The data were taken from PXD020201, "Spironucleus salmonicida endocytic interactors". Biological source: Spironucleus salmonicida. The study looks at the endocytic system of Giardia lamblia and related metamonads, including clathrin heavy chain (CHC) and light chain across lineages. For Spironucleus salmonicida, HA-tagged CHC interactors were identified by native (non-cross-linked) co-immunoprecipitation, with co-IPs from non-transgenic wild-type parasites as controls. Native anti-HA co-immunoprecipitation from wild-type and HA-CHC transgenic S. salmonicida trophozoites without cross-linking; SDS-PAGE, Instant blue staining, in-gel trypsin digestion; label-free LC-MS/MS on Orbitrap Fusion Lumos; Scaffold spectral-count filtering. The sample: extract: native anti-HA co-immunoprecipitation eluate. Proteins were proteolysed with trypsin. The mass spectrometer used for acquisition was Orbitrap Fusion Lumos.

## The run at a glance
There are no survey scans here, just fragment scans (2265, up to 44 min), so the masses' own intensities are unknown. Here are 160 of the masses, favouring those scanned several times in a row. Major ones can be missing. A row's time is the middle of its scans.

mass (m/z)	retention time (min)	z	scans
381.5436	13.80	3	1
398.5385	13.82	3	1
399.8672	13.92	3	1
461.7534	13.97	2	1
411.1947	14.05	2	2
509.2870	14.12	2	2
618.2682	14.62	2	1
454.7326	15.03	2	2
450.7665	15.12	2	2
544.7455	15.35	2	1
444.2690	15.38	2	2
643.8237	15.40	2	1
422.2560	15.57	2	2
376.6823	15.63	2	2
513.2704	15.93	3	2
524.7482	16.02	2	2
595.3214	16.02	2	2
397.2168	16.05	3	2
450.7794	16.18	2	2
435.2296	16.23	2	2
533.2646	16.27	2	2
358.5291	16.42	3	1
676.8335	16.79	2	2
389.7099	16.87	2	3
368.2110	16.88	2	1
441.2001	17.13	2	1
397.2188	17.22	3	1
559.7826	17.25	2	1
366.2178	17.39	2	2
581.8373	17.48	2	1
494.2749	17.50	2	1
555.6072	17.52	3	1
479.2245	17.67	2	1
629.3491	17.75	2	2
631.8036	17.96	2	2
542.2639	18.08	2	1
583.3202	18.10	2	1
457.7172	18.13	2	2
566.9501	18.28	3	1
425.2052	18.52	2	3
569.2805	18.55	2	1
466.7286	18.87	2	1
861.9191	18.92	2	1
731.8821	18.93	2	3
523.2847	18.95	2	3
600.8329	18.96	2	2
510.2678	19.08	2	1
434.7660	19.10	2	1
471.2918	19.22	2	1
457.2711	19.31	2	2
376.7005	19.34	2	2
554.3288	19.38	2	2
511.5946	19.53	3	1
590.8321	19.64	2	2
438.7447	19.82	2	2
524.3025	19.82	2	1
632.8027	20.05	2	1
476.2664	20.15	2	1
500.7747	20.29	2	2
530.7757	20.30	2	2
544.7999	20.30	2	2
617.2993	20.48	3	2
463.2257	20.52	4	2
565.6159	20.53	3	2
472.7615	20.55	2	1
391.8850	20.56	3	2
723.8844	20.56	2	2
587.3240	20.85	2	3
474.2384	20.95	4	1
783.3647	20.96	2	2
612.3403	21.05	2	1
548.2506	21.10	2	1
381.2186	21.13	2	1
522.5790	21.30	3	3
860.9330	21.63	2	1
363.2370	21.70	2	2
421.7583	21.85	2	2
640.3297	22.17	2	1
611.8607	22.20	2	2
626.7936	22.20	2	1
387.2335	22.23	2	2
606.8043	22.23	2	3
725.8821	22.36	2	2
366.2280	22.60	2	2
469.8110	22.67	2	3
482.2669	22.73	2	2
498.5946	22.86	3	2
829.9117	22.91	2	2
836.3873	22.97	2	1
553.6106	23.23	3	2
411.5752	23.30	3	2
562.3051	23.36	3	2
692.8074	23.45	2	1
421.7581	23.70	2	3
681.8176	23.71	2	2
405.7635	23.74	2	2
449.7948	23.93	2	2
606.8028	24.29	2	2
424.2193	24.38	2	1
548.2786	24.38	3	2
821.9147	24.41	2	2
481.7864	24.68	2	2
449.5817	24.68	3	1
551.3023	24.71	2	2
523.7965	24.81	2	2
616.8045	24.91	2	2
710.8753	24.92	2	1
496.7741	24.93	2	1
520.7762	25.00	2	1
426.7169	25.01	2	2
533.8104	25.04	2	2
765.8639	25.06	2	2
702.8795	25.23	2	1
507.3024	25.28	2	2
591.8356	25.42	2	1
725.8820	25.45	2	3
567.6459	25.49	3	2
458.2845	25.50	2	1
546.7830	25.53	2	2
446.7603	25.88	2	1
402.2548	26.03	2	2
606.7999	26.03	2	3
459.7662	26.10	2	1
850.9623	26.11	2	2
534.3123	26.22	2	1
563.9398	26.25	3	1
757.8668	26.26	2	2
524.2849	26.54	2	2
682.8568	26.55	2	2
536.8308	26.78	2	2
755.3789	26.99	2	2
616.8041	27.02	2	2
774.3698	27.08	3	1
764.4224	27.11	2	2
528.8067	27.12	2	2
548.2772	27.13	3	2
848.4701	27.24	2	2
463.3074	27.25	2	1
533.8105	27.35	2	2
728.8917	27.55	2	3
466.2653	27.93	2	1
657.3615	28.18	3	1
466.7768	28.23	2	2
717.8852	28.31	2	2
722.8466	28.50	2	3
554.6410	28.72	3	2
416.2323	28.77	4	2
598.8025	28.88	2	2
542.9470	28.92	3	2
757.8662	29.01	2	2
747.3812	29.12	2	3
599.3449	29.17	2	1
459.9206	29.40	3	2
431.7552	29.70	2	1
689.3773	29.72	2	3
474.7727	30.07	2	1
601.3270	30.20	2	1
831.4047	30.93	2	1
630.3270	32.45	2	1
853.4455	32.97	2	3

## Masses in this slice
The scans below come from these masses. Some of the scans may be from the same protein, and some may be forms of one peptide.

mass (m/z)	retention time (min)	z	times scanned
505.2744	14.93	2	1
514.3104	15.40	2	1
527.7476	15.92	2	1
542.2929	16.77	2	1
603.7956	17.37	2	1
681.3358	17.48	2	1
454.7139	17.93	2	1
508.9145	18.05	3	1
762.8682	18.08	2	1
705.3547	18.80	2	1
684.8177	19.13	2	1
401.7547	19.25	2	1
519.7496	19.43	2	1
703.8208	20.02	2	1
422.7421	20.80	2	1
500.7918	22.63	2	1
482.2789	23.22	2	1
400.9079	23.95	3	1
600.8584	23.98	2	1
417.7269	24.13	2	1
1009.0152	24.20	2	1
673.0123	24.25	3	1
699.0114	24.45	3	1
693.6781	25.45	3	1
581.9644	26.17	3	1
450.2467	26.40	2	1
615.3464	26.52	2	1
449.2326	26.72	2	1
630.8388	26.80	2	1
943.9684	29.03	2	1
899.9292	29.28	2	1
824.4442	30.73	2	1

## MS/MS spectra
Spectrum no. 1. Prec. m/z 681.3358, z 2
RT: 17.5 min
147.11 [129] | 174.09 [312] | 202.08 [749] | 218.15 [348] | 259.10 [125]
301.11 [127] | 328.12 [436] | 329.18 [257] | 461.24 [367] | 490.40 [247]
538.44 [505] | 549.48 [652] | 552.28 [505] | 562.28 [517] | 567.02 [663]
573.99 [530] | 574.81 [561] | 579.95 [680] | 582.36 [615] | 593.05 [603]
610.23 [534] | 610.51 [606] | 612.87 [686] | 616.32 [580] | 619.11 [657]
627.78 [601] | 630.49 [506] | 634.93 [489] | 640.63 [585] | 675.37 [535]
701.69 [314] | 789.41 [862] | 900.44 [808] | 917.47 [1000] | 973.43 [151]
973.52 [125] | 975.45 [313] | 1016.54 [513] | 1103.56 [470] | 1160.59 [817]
Peak annotations: 147.11 is y1+; 174.09 is a2+; 202.08 is b2+; 218.15 is y2+; 259.10 is b3+; 328.12 is b4-H2O+; 329.18 is y3-H2O+; 461.24 is y4+; 562.28 is y5+; 675.37 is y6+; 789.41 is y7+; 900.44 is y8-NH3+; 917.47 is y8+; 1016.54 is y9+; 1103.56 is y10+; 1160.59 is y11+
Possible sequences:
1) NSGSVQNLTNEAK (prob. 99%)

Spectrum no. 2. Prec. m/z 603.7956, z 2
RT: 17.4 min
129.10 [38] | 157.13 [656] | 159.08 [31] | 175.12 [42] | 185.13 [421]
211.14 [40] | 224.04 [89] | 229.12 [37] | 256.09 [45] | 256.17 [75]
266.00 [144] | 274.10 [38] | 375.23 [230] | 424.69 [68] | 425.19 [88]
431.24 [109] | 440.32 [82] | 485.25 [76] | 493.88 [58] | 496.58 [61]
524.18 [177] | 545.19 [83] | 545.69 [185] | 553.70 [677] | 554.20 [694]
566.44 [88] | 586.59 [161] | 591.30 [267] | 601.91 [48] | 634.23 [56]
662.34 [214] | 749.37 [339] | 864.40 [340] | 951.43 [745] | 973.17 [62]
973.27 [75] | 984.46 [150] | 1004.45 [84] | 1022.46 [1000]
Peak annotations: 129.10 is y1-H2O+; 157.13 is a2+; 159.08 is int. AS; 185.13 is b2+; 229.12 is int. DI; 256.09 is int. ASD-H2O; 256.17 is b3+; 274.10 is int. ASD; 591.30 is y5+; 662.34 is y6+; 749.37 is y7+; 864.40 is y8+; 951.43 is y9+; 1004.45 is y10-H2O+; 1022.46 is y10+
Possible sequences:
1) ALASDSASDIEK (prob. 99%)

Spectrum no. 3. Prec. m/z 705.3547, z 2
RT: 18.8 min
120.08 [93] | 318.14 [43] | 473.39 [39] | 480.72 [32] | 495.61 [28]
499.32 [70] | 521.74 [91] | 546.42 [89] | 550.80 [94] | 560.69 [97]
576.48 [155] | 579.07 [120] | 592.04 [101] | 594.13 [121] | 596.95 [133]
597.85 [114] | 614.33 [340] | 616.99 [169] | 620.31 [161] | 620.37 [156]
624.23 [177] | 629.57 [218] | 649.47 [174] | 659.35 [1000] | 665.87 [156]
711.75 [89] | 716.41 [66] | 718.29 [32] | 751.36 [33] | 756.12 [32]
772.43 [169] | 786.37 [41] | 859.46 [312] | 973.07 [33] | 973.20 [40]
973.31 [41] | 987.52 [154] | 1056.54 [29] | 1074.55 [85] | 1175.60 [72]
Peak annotations: -
Possible sequences: none found

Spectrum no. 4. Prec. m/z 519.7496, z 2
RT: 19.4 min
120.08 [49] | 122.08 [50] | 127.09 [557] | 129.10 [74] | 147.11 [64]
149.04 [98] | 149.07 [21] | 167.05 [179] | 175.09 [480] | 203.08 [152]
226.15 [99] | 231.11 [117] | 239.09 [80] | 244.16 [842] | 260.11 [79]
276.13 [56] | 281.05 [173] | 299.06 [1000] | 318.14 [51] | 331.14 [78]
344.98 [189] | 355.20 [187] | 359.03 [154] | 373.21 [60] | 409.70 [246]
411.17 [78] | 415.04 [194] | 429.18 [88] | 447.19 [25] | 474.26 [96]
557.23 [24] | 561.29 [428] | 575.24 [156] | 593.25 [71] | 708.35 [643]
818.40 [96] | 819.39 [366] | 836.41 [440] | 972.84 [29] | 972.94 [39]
Peak annotations: 120.08 is imm. F; 129.10 is y1-H2O+; 147.11 is y1+; 175.09 is a2+; 203.08 is b2+; 226.15 is y2-H2O+; 244.16 is y2+; 260.11 is int. MQ; 276.13 is int. QF; 331.14 is b3+; 355.20 is y3-H2O+; 373.21 is y3+; 409.70 is y7-H2O++; 474.26 is y4+; 561.29 is y5+; 708.35 is y6+; 818.40 is y7-H2O+; 819.39 is y7-NH3+; 836.41 is y7+
Possible sequences:
1) AMQFSTEPK (prob. 99%)

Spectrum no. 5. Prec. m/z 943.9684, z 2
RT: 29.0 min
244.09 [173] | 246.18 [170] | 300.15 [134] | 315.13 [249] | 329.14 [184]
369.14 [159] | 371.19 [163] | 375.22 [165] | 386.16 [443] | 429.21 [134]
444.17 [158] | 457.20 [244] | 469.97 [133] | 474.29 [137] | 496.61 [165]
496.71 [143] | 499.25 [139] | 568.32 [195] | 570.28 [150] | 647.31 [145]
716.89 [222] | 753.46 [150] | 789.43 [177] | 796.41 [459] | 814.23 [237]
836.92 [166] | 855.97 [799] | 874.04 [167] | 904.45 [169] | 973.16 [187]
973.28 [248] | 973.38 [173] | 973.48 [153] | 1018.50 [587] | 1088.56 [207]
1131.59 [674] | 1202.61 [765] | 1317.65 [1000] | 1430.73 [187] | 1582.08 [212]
Peak annotations: 244.09 is int. QD; 246.18 is y2+; 300.15 is int. DAL; 315.13 is int. AQD; 369.14 is b4-NH3+; 371.19 is int. ALDA; 375.22 is y3+; 386.16 is b4+; 429.21 is a5+; 457.20 is b5+; 474.29 is y4+; 570.28 is b6+; 789.43 is y7+; 904.45 is y8+; 1018.50 is y9+; 1131.59 is y10+; 1202.61 is y11+; 1317.65 is y12+; 1430.73 is y13+
Possible sequences:
1) AAQDALDALNDSDIVEVK (prob. 99%)

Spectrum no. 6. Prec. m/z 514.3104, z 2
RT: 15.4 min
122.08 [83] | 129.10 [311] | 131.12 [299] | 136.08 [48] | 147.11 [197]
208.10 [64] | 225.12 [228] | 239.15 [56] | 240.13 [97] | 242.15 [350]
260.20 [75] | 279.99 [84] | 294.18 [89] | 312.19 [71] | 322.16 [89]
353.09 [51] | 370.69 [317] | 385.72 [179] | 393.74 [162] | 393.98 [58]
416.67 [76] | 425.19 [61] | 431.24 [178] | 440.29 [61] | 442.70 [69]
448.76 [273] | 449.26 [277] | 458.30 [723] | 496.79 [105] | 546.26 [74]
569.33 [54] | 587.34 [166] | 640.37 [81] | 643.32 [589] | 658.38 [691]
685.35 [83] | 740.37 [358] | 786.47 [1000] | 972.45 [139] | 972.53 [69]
Peak annotations: 129.10 is y1-H2O+; 147.11 is y1+; 225.12 is b2-NH3+; 242.15 is b2+; 260.20 is y2+; 294.18 is int. PTL-H2O; 312.19 is int. PTL; 393.74 is y7++; 440.29 is y4-H2O+; 448.76 is y8-H2O++; 449.26 is y8-NH3++; 458.30 is y4+; 569.33 is y5-H2O+; 587.34 is y5+; 640.37 is y6-H2O+; 658.38 is y6+; 786.47 is y7+
Possible sequences:
1) LQKAEPTLK (prob. 98%)
Likely co-fragmented peptide: IQDKEAIPPDQQR, charge 3, m/z 513.27; its peaks: 431.24 is y3+; 546.26 is y4+; 643.32 is y5+; 685.35 is b6+; 740.37 is y6+

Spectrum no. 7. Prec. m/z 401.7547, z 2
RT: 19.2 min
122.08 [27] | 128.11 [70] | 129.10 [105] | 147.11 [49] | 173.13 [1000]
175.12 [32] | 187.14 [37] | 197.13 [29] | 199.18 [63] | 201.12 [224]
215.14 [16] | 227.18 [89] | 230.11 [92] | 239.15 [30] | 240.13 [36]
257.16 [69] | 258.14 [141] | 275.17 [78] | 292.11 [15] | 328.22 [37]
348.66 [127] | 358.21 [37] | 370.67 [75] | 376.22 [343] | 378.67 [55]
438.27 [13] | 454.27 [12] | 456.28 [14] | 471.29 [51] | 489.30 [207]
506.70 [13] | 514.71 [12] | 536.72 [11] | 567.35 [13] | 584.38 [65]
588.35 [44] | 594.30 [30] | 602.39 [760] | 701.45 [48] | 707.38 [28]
Peak annotations: 129.10 is y1-H2O+; 147.11 is y1+; 173.13 is a2+; 187.14 is int. LT-CO; 197.13 is int. LT-H2O; 199.18 is int. LL-CO; 201.12 is b2+; 215.14 is int. LT; 227.18 is int. LL; 230.11 is int. TQ; 257.16 is y2-H2O+; 258.14 is y2-NH3+; 275.17 is y2+; 328.22 is int. LLT; 358.21 is y3-H2O+; 376.22 is y3+; 456.28 is int. LLTQ; 471.29 is y4-H2O+; 489.30 is y4+; 584.38 is y5-H2O+; 602.39 is y5+; 701.45 is y6+
Possible sequences:
1) TVLLTQK (prob. 99%)

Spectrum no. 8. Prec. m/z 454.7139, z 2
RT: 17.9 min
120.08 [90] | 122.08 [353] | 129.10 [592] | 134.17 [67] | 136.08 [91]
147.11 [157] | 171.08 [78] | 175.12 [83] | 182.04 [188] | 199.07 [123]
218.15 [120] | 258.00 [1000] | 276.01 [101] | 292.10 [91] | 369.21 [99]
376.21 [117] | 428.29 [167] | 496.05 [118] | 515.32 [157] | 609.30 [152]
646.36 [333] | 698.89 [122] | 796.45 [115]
Peak annotations: 129.10 is y1-H2O+; 147.11 is y1+; 199.07 is b2-CH4SO+; 218.15 is y2+; 369.21 is int. SPIA; 428.29 is y4+; 515.32 is y5+; 646.36 is y6+
Possible sequences:
1) DM[Oxidation]MSPIAK (prob. 90%)
2) DMM[Oxidation]SPIAK (prob. 5%)

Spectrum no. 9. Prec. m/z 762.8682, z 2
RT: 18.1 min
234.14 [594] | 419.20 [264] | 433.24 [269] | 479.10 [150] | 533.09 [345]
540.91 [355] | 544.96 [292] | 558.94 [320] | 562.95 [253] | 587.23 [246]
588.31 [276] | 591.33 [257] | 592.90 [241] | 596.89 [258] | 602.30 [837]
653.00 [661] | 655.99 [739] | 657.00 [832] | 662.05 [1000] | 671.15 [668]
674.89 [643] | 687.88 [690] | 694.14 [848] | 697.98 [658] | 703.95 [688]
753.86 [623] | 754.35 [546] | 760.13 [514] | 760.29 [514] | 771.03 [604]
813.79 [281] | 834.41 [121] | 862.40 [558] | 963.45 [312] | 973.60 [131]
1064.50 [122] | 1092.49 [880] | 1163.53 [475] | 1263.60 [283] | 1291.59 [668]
Peak annotations: 234.14 is y2+; 419.20 is b3+; 433.24 is y4+; 753.86 is precursor-H2O++; 754.35 is precursor-NH3++; 834.41 is a7+; 862.40 is b7+; 963.45 is b8+; 1064.50 is a9+; 1092.49 is b9+; 1163.53 is b10+; 1263.60 is a11+; 1291.59 is b11+
Possible sequences:
1) RFDENSITEAQSK (prob. 99%)

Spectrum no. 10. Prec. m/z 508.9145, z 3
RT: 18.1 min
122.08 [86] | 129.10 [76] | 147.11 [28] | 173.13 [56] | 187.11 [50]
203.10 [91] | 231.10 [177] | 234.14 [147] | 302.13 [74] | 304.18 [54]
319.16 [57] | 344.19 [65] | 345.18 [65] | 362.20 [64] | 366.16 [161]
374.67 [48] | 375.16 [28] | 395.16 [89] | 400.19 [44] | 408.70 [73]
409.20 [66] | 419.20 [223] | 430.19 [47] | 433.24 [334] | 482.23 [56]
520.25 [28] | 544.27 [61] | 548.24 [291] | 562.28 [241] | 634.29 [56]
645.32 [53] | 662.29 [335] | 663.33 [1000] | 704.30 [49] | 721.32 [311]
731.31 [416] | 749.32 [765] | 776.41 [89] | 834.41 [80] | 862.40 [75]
The same neutral mass as scan 9, in a different charge state and at about the same time. Recurring here: that scan's b3+, b7+, y2+ and y4+.
Peak annotations: 129.10 is y1-H2O+; 147.11 is y1+; 203.10 is int. TE-CO; 231.10 is int. TE; 234.14 is y2+; 302.13 is int. TEA; 304.18 is b2+; 344.19 is y3-H2O+; 345.18 is y3-NH3+; 362.20 is y3+; 366.16 is b6-H2O++; 375.16 is b6++; 419.20 is b3+; 430.19 is int. TEAQ; 433.24 is y4+; 482.23 is b8++; 520.25 is a4+; 544.27 is y5-H2O+; 548.24 is b4+; 562.28 is y5+; 634.29 is a5+; 645.32 is y6-H2O+; 662.29 is b5+; 663.33 is y6+; 721.32 is a6+; 731.31 is b6-H2O+; 749.32 is b6+; 776.41 is y7+; 834.41 is a7+; 862.40 is b7+
Possible sequences:
1) RFDENSITEAQSK (prob. 99%)

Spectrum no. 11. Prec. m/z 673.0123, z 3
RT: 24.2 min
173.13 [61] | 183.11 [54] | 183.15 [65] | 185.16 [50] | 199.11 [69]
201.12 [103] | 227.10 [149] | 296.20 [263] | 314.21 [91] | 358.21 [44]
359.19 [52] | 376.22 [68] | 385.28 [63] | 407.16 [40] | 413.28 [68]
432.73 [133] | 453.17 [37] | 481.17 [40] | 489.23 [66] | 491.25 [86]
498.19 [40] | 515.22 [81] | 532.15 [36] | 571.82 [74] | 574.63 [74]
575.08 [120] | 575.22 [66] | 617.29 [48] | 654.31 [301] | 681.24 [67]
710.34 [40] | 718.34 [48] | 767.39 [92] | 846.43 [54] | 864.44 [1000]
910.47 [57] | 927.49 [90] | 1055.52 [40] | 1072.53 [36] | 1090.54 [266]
Peak annotations: 173.13 is a2+; 183.11 is b2-H2O+; 199.11 is int. PE-CO; 201.12 is b2+; 227.10 is int. PE; 296.20 is b3-H2O+; 314.21 is b3+; 358.21 is y3-H2O+; 359.19 is y3-NH3+; 376.22 is y3+; 385.28 is a4+; 407.16 is int. YDQ; 413.28 is b4+; 432.73 is y7++; 489.23 is int. PIYD; 491.25 is y4+; 617.29 is int. PIYDQ; 654.31 is y5+; 718.34 is int. PIYDQT; 767.39 is y6+; 846.43 is y7-H2O+; 864.44 is y7+; 910.47 is b9-NH3+; 927.49 is b9+; 1072.53 is y9-H2O+; 1090.54 is y9+
Possible sequences:
1) VTLVTANNNPEPIYDQTK (prob. 99%)

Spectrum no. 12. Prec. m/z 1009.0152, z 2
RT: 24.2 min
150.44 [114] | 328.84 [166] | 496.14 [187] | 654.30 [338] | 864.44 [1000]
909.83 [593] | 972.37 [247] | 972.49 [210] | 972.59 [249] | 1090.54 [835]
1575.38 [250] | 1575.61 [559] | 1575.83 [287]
Same neutral mass as scan 11, in a different charge state and at about the same time. The peaks in common include scan 11's y5+, y7+ and y9+.
Peak annotations: 654.30 is y5+; 864.44 is y7+; 1090.54 is y9+
Possible sequences:
1) VTLVTANNNPEPIYDQTK (prob. 60%)

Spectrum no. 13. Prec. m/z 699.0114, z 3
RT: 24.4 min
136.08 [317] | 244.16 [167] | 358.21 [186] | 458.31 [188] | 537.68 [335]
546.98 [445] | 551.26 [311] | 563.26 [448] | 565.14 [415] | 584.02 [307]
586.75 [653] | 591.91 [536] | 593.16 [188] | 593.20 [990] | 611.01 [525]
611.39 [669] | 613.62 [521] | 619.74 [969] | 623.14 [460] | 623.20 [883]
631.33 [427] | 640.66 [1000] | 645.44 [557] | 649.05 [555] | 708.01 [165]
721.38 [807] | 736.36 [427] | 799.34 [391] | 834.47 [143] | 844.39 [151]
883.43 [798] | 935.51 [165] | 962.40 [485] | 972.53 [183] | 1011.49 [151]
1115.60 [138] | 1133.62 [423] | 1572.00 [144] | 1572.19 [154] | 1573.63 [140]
Peak annotations: 136.08 is imm. Y; 244.16 is y2+; 358.21 is y3+; 721.38 is y6+; 799.34 is b7+; 834.47 is y7+; 935.51 is y8+; 962.40 is b8+; 1115.60 is y10-H2O+; 1133.62 is y10+
Possible sequences:
1) ATM[Oxidation]HDVQYPTTISYINPK (prob. 90%)

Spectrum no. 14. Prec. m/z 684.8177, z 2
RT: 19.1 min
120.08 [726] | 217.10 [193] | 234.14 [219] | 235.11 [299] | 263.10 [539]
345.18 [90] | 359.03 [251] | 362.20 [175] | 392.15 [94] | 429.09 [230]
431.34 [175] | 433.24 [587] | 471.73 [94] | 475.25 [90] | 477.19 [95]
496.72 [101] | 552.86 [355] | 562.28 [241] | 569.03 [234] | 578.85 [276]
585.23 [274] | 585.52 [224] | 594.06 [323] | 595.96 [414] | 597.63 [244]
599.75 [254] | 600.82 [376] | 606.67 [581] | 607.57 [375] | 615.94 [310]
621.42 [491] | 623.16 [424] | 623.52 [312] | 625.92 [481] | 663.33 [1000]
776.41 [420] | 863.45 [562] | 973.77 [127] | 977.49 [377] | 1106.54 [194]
Compared with scan 10, this peptide measures about 156.10 Da lighter. The peaks in common include that scan's y2+, y3+, y4+, y5+, y6+ and y7+. Shifted by that mass: that scan's b3+ to 263.10 (b2+ here), b4+ to 392.15 (b3+ here).
Peak annotations: 120.08 is imm. F; 234.14 is y2+; 235.11 is a2+; 263.10 is b2+; 345.18 is y3-NH3+; 362.20 is y3+; 392.15 is b3+; 433.24 is y4+; 562.28 is y5+; 663.33 is y6+; 776.41 is y7+; 863.45 is y8+; 977.49 is y9+; 1106.54 is y10+
Possible sequences:
1) FDENSITEAQSK (prob. 99%)

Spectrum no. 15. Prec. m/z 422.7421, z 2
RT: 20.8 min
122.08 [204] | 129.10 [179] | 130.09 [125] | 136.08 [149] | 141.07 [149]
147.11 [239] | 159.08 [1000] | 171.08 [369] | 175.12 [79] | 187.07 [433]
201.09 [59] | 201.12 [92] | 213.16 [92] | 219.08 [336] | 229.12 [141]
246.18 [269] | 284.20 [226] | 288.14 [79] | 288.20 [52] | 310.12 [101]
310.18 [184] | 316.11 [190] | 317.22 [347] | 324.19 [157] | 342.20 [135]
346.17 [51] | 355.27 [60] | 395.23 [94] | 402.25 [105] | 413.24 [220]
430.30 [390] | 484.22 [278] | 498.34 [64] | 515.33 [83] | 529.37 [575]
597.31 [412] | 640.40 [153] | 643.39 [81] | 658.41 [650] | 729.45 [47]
Peak annotations: 129.10 is y1-H2O+; 130.09 is y1-NH3+; 147.11 is y1+; 159.08 is a2+; 187.07 is b2+; 201.09 is int. AE; 201.12 is int. EV-CO; 213.16 is int. VL; 229.12 is int. EV; 246.18 is y2+; 284.20 is int. VLA; 316.11 is b3+; 317.22 is y3+; 324.19 is int. EVL-H2O; 342.20 is int. EVL; 413.24 is int. AEVL; 430.30 is y4+; 529.37 is y5+; 640.40 is y6-H2O+; 658.41 is y6+; 729.45 is y7+
Possible sequences:
1) DAEVLAVK (prob. 99%)

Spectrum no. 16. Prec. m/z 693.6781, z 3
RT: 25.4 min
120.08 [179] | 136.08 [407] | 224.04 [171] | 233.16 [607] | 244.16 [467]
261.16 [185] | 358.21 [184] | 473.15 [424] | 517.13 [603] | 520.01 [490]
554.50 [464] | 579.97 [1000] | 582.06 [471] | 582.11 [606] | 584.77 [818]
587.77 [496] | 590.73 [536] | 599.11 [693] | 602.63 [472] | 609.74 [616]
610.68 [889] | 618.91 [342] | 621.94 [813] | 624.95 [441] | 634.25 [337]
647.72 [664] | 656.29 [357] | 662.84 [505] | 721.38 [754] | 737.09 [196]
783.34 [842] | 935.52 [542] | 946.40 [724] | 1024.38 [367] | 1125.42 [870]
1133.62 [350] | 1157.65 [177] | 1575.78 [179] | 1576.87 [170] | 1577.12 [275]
Relative to scan 13, this peptide measures about 16.00 Da lighter. The peaks in common include scan 13's y2+, y3+, y6+, y8+ and y10+. Shifted by that mass: scan 13's b7+ to 783.34, b8+ to 946.40.
Peak annotations: 136.08 is imm. Y; 244.16 is y2+; 358.21 is y3+; 721.38 is y6+; 783.34 is b7+; 935.52 is y8+; 946.40 is b8+; 1133.62 is y10+
Possible sequences:
1) ATMHDVQYPTTISYINPK (prob. 90%)

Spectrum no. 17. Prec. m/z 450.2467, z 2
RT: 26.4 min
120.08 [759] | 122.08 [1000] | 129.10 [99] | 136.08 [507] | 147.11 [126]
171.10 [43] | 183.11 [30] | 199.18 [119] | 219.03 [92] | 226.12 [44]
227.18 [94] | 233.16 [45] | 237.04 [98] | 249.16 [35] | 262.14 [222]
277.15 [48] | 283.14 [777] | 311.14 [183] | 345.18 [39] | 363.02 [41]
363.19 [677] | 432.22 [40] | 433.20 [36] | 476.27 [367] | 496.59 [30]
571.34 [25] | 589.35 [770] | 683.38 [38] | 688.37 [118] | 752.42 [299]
Peak annotations: 120.08 is imm. F; 129.10 is y1-H2O+; 136.08 is imm. Y; 147.11 is y1+; 199.18 is int. LI-CO; 227.18 is int. LI; 249.16 is int. YL-CO; 262.14 is y2+; 277.15 is int. YL; 283.14 is a2+; 311.14 is b2+; 345.18 is y3-H2O+; 363.19 is y3+; 476.27 is y4+; 571.34 is y5-H2O+; 589.35 is y5+; 752.42 is y6+
Possible sequences:
1) FYLITDK (prob. 99%)

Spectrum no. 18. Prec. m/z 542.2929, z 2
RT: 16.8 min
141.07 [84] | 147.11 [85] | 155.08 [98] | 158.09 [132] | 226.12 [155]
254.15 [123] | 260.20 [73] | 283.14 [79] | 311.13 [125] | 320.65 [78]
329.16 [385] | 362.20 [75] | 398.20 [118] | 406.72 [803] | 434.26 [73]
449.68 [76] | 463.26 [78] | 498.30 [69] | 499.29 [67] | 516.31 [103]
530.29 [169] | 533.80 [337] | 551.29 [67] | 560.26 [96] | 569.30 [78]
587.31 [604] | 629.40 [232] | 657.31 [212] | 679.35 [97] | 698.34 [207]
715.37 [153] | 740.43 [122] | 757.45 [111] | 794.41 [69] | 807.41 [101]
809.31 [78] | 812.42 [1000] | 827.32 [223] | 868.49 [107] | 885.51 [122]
Peak annotations: 141.07 is b2-H2O+; 147.11 is y1+; 155.08 is int. GP; 226.12 is int. PQ; 254.15 is b3-H2O+; 283.14 is int. PQG; 362.20 is y4+; 398.20 is y9-NH3++; 406.72 is y9++; 463.26 is y10++; 530.29 is y6+; 569.30 is y7-H2O+; 587.31 is y7+; 698.34 is y8-NH3+; 715.37 is y8+; 794.41 is y9-H2O+; 812.42 is y9+
Possible sequences:
1) GTLPQGPAGTGK (prob. 99%)

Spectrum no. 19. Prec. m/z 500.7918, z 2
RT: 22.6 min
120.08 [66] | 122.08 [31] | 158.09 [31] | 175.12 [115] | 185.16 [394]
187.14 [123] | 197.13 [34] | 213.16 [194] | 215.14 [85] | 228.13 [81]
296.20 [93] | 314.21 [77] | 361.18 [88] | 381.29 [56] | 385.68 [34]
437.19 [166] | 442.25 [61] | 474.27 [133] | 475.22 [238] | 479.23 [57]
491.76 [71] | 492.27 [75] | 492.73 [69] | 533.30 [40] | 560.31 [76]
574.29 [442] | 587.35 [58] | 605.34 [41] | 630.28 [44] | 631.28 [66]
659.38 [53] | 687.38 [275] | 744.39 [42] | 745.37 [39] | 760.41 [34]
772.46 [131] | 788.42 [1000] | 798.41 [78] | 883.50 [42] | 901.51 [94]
Peak annotations: 158.09 is y1-NH3+; 175.12 is y1+; 185.16 is a2+; 187.14 is int. LT-CO; 197.13 is int. LT-H2O; 213.16 is b2+; 215.14 is int. LT; 296.20 is b3-H2O+; 314.21 is b3+; 361.18 is y3+; 442.25 is y8-H2O++; 475.22 is y4+; 574.29 is y5+; 687.38 is y6+; 788.42 is y7+; 883.50 is y8-H2O+; 901.51 is y8+
Possible sequences:
1) VLTLVNGER (prob. 99%)

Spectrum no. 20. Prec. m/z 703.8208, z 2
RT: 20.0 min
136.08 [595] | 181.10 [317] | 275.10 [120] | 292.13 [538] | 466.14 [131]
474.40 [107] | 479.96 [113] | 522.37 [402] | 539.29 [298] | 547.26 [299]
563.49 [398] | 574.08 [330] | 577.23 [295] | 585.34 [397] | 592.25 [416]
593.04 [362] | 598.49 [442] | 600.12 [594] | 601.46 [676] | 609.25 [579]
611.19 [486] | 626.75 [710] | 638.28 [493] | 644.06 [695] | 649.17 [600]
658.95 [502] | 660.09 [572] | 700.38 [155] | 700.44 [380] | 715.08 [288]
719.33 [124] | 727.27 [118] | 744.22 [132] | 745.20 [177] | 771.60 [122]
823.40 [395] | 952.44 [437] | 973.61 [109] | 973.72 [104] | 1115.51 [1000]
Peak annotations: 136.08 is imm. Y; 275.10 is b2-NH3+; 292.13 is b2+; 547.26 is y5+; 823.40 is y7+; 952.44 is y8+; 1115.51 is y9+
Possible sequences:
1) YQYEYINNSGR (prob. 90%)

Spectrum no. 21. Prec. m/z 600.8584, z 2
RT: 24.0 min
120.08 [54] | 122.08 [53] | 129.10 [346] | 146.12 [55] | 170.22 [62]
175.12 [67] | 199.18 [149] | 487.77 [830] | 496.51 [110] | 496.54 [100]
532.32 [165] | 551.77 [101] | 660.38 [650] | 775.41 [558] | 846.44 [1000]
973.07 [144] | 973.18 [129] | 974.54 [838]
Peak annotations: 120.08 is imm. F; 175.12 is y1+; 199.18 is a2+; 487.77 is y8++; 532.32 is y4+; 660.38 is y5+; 775.41 is y6+; 846.44 is y7+; 974.54 is y8+
Possible sequences:
1) LIKADQPLFR (prob. 99%)

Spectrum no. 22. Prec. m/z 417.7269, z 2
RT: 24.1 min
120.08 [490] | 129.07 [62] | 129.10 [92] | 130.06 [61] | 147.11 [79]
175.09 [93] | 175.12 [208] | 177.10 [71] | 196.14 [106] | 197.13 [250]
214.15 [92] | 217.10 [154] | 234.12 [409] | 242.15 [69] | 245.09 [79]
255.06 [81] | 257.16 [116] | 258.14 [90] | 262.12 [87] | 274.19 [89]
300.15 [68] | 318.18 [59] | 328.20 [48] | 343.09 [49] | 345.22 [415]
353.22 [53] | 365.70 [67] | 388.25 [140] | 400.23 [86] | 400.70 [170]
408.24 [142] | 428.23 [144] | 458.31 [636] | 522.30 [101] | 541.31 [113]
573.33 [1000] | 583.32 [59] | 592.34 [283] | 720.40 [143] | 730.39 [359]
Peak annotations: 120.08 is imm. F; 175.12 is y1+; 234.12 is a2+; 245.09 is b2-NH3+; 257.16 is y2-NH3+; 262.12 is b2+; 274.19 is y2+; 300.15 is int. DIA; 328.20 is y3-NH3+; 345.22 is y3+; 458.31 is y4+; 573.33 is y5+; 720.40 is y6+
Possible sequences:
1) NFDIAVR (prob. 99%)

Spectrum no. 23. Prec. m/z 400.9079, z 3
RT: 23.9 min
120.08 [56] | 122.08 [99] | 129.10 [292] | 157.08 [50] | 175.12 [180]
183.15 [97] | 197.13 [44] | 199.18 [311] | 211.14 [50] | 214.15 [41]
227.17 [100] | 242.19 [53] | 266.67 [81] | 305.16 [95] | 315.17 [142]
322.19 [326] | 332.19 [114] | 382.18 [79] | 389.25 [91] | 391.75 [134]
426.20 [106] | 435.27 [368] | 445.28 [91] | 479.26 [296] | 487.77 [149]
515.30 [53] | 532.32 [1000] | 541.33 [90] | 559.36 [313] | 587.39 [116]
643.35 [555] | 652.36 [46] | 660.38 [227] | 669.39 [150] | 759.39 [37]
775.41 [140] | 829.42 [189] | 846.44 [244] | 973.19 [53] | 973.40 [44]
The same neutral mass as scan 21, at another charge and at about the same time. Shared peaks include scan 21's y1+, y4+, y5+, y6+, y7+ and y8++.
Peak annotations: 120.08 is imm. F; 175.12 is y1+; 183.15 is int. PL-CO; 199.18 is a2+; 211.14 is int. PL; 227.17 is b2+; 242.19 is int. IK; 266.67 is y4++; 305.16 is y2-NH3+; 315.17 is int. KAD; 322.19 is y2+; 435.27 is y3+; 479.26 is y8-NH3++; 487.77 is y8++; 515.30 is y4-NH3+; 532.32 is y4+; 541.33 is b5+; 643.35 is y5-NH3+; 652.36 is b6-NH3+; 660.38 is y5+; 669.39 is b6+; 775.41 is y6+; 829.42 is y7-NH3+; 846.44 is y7+
Possible sequences:
1) LIKADQPLFR (prob. 99%)

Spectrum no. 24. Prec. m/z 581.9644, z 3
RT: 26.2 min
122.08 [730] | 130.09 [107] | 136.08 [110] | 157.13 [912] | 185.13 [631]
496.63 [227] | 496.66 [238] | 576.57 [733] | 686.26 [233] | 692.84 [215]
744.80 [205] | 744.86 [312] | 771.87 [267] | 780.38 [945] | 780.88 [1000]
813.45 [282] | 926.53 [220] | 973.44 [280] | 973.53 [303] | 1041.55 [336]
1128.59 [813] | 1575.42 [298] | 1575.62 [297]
Peak annotations: 130.09 is y1-NH3+; 136.08 is imm. Y; 157.13 is a2+; 185.13 is b2+; 692.84 is y12-NH3++; 744.86 is y13++; 771.87 is y14-NH3++; 780.38 is y14++; 780.88 is y14++ isotope; 813.45 is y6+; 926.53 is y7+; 1041.55 is y8+; 1128.59 is y9+
Possible sequences:
1) ALASDSASDIEKFYVK (prob. 90%)

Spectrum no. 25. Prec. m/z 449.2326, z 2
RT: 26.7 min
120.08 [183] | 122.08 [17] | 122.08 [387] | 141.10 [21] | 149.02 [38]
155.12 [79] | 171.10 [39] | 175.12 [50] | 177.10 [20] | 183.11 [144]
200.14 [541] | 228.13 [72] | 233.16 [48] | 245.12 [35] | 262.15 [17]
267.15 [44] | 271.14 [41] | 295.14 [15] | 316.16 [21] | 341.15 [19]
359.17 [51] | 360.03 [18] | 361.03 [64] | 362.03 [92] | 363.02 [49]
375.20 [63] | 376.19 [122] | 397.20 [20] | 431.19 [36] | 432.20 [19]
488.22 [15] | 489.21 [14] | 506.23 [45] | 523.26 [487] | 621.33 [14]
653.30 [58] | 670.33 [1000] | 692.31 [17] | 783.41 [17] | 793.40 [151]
Peak annotations: 120.08 is imm. F; 175.12 is y1+; 200.14 is a2+; 228.13 is b2+; 245.12 is y2-NH3+; 262.15 is y2+; 267.15 is int. FF-CO; 295.14 is int. FF; 359.17 is y3-NH3+; 375.20 is b3+; 376.19 is y3+; 506.23 is y4-NH3+; 523.26 is y4+; 653.30 is y5-NH3+; 670.33 is y5+; 783.41 is y6+
Possible sequences:
1) NLFFNSR (prob. 99%)

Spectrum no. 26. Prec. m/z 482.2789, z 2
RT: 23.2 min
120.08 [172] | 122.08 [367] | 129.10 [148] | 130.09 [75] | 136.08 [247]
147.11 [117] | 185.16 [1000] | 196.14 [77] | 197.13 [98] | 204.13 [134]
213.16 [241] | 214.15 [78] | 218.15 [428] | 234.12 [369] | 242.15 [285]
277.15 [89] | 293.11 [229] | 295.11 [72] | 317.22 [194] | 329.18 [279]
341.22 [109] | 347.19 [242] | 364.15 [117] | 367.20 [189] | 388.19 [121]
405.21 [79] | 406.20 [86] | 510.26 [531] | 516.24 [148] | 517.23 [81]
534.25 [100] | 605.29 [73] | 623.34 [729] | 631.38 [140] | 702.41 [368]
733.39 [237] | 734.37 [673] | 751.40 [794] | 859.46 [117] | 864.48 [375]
Peak annotations: 129.10 is y1-H2O+; 130.09 is y1-NH3+; 136.08 is imm. Y; 147.11 is y1+; 185.16 is a2+; 213.16 is b2+; 214.15 is int. LQ-CO; 218.15 is y2+; 242.15 is int. LQ; 277.15 is int. LY; 293.11 is int. YE; 329.18 is y3-H2O+; 341.22 is b3+; 347.19 is y3+; 364.15 is int. YEA; 367.20 is y6-H2O++; 388.19 is int. LYE-H2O; 405.21 is int. QLY; 406.20 is int. LYE; 510.26 is y4+; 534.25 is int. QLYE; 623.34 is y5+; 733.39 is y6-H2O+; 734.37 is y6-NH3+; 751.40 is y6+; 864.48 is y7+
Possible sequences:
1) VLQLYEAK (prob. 99%)

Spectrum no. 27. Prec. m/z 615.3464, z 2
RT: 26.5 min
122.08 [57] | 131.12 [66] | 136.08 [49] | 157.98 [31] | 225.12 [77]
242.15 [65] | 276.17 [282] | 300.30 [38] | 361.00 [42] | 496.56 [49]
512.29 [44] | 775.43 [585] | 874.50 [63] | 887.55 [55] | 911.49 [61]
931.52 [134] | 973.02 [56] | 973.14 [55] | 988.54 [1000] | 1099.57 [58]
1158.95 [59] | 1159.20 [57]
Peak annotations: 225.12 is b2-NH3+; 242.15 is b2+; 276.17 is y2+; 775.43 is y7+; 874.50 is y8+; 931.52 is y9+; 988.54 is y10+; 1099.57 is y11-NH3+
Possible sequences:
1) LQGGVGTLLDTR (prob. 99%)

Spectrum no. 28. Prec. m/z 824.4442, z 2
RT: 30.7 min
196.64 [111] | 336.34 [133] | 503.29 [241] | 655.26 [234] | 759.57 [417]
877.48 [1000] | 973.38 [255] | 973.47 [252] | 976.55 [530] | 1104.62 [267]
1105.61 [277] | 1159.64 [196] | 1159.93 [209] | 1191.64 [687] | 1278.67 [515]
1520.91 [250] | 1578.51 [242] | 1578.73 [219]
Peak annotations: 503.29 is y4+; 877.48 is y7+; 976.55 is y8+; 1104.62 is y9+; 1191.64 is y10+; 1278.67 is y11+
Possible sequences:
1) AALNSSQVNFLQSLR (prob. 90%)

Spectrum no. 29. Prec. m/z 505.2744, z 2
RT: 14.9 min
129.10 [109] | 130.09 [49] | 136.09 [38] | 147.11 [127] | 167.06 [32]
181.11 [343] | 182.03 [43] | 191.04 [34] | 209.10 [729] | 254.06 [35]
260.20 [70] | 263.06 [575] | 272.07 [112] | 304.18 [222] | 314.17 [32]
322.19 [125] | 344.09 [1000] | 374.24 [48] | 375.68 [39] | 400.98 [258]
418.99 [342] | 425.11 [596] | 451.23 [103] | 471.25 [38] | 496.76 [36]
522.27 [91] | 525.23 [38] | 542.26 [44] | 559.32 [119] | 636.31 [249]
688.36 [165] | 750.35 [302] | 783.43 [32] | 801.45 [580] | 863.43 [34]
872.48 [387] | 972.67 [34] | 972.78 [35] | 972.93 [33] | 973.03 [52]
Peak annotations: 129.10 is y1-H2O+; 130.09 is y1-NH3+; 147.11 is y1+; 181.11 is a2+; 209.10 is b2+; 260.20 is y2+; 304.18 is b3-H2O+; 314.17 is int. AIE; 322.19 is b3+; 374.24 is y3+; 375.68 is b7++; 451.23 is b4+; 471.25 is y4-NH3+; 496.76 is precursor-NH3++; 522.27 is b5+; 559.32 is y5+; 636.31 is b6+; 688.36 is y6+; 750.35 is b7+; 783.43 is y7-H2O+; 801.45 is y7+; 863.43 is b8+; 872.48 is y8+
Possible sequences:
1) HAIEANNLK (prob. 99%)

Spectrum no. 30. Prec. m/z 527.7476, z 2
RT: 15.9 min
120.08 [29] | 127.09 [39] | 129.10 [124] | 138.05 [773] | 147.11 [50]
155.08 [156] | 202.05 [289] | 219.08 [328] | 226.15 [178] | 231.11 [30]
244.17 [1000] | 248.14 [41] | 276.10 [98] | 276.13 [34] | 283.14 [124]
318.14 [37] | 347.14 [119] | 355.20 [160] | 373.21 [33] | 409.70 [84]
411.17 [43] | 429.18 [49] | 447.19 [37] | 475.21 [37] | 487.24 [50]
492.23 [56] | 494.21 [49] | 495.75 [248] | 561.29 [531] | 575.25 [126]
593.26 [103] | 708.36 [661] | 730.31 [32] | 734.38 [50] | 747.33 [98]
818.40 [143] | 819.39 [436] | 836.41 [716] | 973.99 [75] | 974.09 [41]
Against scan 4, the neutral mass is about 16.00 Da heavier. The peaks in common include scan 4's y1+, y2+, y3+, y5+, y6+ and y7+. Shifted by that mass: scan 4's b2+ to 219.08, b3+ to 347.14.
Peak annotations: 120.08 is imm. F; 129.10 is y1-H2O+; 147.11 is y1+; 155.08 is b2-CH4SO+; 219.08 is b2+; 226.15 is y2-H2O+; 244.17 is y2+; 248.14 is int. QF-CO; 276.10 is int. M[Oxidation]Q; 276.13 is int. QF; 283.14 is b3-CH4SO+; 347.14 is b3+; 355.20 is y3-H2O+; 373.21 is y3+; 409.70 is y7-H2O++; 492.23 is y8++; 494.21 is b4+; 495.75 is precursor-CH4SO++; 561.29 is y5+; 708.36 is y6+; 747.33 is b7-CH4SO+; 818.40 is y7-H2O+; 819.39 is y7-NH3+; 836.41 is y7+
Possible sequences:
1) AM[Oxidation]QFSTEPK (prob. 99%)

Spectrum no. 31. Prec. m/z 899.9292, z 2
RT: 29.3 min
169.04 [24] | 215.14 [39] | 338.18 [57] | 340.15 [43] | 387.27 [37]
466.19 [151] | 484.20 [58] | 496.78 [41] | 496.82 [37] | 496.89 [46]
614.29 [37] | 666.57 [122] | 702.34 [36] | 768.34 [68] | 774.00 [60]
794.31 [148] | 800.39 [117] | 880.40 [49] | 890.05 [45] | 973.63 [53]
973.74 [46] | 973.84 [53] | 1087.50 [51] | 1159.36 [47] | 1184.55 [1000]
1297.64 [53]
Peak annotations: 215.14 is a2+; 338.18 is y2+; 340.15 is b3-H2O+; 484.20 is b5-H2O+; 614.29 is y4+; 800.39 is y6+; 1087.50 is y9+; 1184.55 is y10+; 1297.64 is y11+
Possible sequences:
1) ELDGSLPATDSVFEYR (prob. 90%)

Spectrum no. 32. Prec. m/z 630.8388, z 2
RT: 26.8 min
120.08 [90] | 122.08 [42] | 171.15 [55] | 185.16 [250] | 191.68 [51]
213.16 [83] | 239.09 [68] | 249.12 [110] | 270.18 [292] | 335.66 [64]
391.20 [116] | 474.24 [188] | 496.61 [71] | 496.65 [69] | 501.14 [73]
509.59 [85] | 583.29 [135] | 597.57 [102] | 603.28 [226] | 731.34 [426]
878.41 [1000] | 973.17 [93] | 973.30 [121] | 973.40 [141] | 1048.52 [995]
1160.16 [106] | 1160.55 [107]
Peak annotations: 120.08 is imm. F; 185.16 is a2+; 213.16 is b2+; 270.18 is b3+; 474.24 is y4+; 603.28 is y5+; 731.34 is y6+; 878.41 is y7+; 1048.52 is y9+
Possible sequences:
1) LVGIFQEANNR (prob. 99%)

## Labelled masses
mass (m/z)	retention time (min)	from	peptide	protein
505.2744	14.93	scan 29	HAIEANNLK	Dynein heavy chain (V6LX80)
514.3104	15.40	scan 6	LQKAEPTLK	Dynein heavy chain (V6LX80)
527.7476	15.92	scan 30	AM[Oxidation]QFSTEPK	Dynein heavy chain (V6LX80)
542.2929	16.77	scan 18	GTLPQGPAGTGK	Dynein heavy chain (V6LX80)
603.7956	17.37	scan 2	ALASDSASDIEK	Dynein heavy chain (V6LX80)
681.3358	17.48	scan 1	NSGSVQNLTNEAK	Dynein heavy chain (V6LX80)
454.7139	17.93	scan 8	DM[Oxidation]MSPIAK (site uncertain)	Dynein heavy chain (V6LX80)
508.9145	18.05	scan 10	RFDENSITEAQSK	Dynein heavy chain (V6LX80)
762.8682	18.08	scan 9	RFDENSITEAQSK	Dynein heavy chain (V6LX80)
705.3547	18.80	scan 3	unknown	-
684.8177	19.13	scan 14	FDENSITEAQSK	Dynein heavy chain (V6LX80)
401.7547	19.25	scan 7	TVLLTQK	Dynein heavy chain (V6LX80)
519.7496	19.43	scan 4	AMQFSTEPK	Dynein heavy chain (V6LX80)
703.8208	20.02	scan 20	YQYEYINNSGR	Dynein heavy chain (V6LX80)
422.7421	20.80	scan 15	DAEVLAVK	Dynein heavy chain (V6LX80)
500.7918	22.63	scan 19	VLTLVNGER	Dynein heavy chain (V6LX80)
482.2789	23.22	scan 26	VLQLYEAK	Dynein heavy chain (V6LX80)
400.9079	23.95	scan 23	LIKADQPLFR	Dynein heavy chain (V6LX80)
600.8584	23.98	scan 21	LIKADQPLFR	Dynein heavy chain (V6LX80)
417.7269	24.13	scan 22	NFDIAVR	Dynein heavy chain (V6LX80)
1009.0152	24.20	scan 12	VTLVTANNNPEPIYDQTK (uncertain)	Dynein heavy chain (V6LX80), if the peptide is right
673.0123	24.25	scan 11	VTLVTANNNPEPIYDQTK	Dynein heavy chain (V6LX80)
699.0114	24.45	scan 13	ATM[Oxidation]HDVQYPTTISYINPK	Dynein heavy chain (V6LX80)
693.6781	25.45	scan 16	ATMHDVQYPTTISYINPK	Dynein heavy chain (V6LX80)
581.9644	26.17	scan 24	ALASDSASDIEKFYVK	Dynein heavy chain (V6LX80)
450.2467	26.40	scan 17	FYLITDK	Dynein heavy chain (V6LX80)
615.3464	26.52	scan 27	LQGGVGTLLDTR	Dynein heavy chain (V6LX80)
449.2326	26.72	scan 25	NLFFNSR	Dynein heavy chain (V6LX80)
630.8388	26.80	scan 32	LVGIFQEANNR	Dynein heavy chain (V6LX80)
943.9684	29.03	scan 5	AAQDALDALNDSDIVEVK	Dynein heavy chain (V6LX80)
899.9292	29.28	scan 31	ELDGSLPATDSVFEYR	Dynein heavy chain (V6LX80)
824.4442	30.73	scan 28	AALNSSQVNFLQSLR	Dynein heavy chain (V6LX80)

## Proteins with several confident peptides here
- Scans 1, 2, 4, 5, 6, 7, 8, 9, 10, 11, 13, 14, 15, 16, 17, 18, 19, 20, 21, 22, 23, 24, 25, 26, 27, 28, 29, 30, 31 and 32: 26 peptides of Dynein heavy chain (SS50377_14661, V6LX80). These scans cover residues 2070-2076, 2098-2108, 2131-2142, 2339-2357, 2389-2395, 2400-2407, 2461-2469, 2517-2552, 2649-2657, 2710-2722, 2815-2837, 2952-2967, 3248-3258, 3404-3411, 3566-3572, 3582-3593, 3641-3648, 3663-3689 and 3720-3747 of its 5071 residues. Scan 12 may belong here too.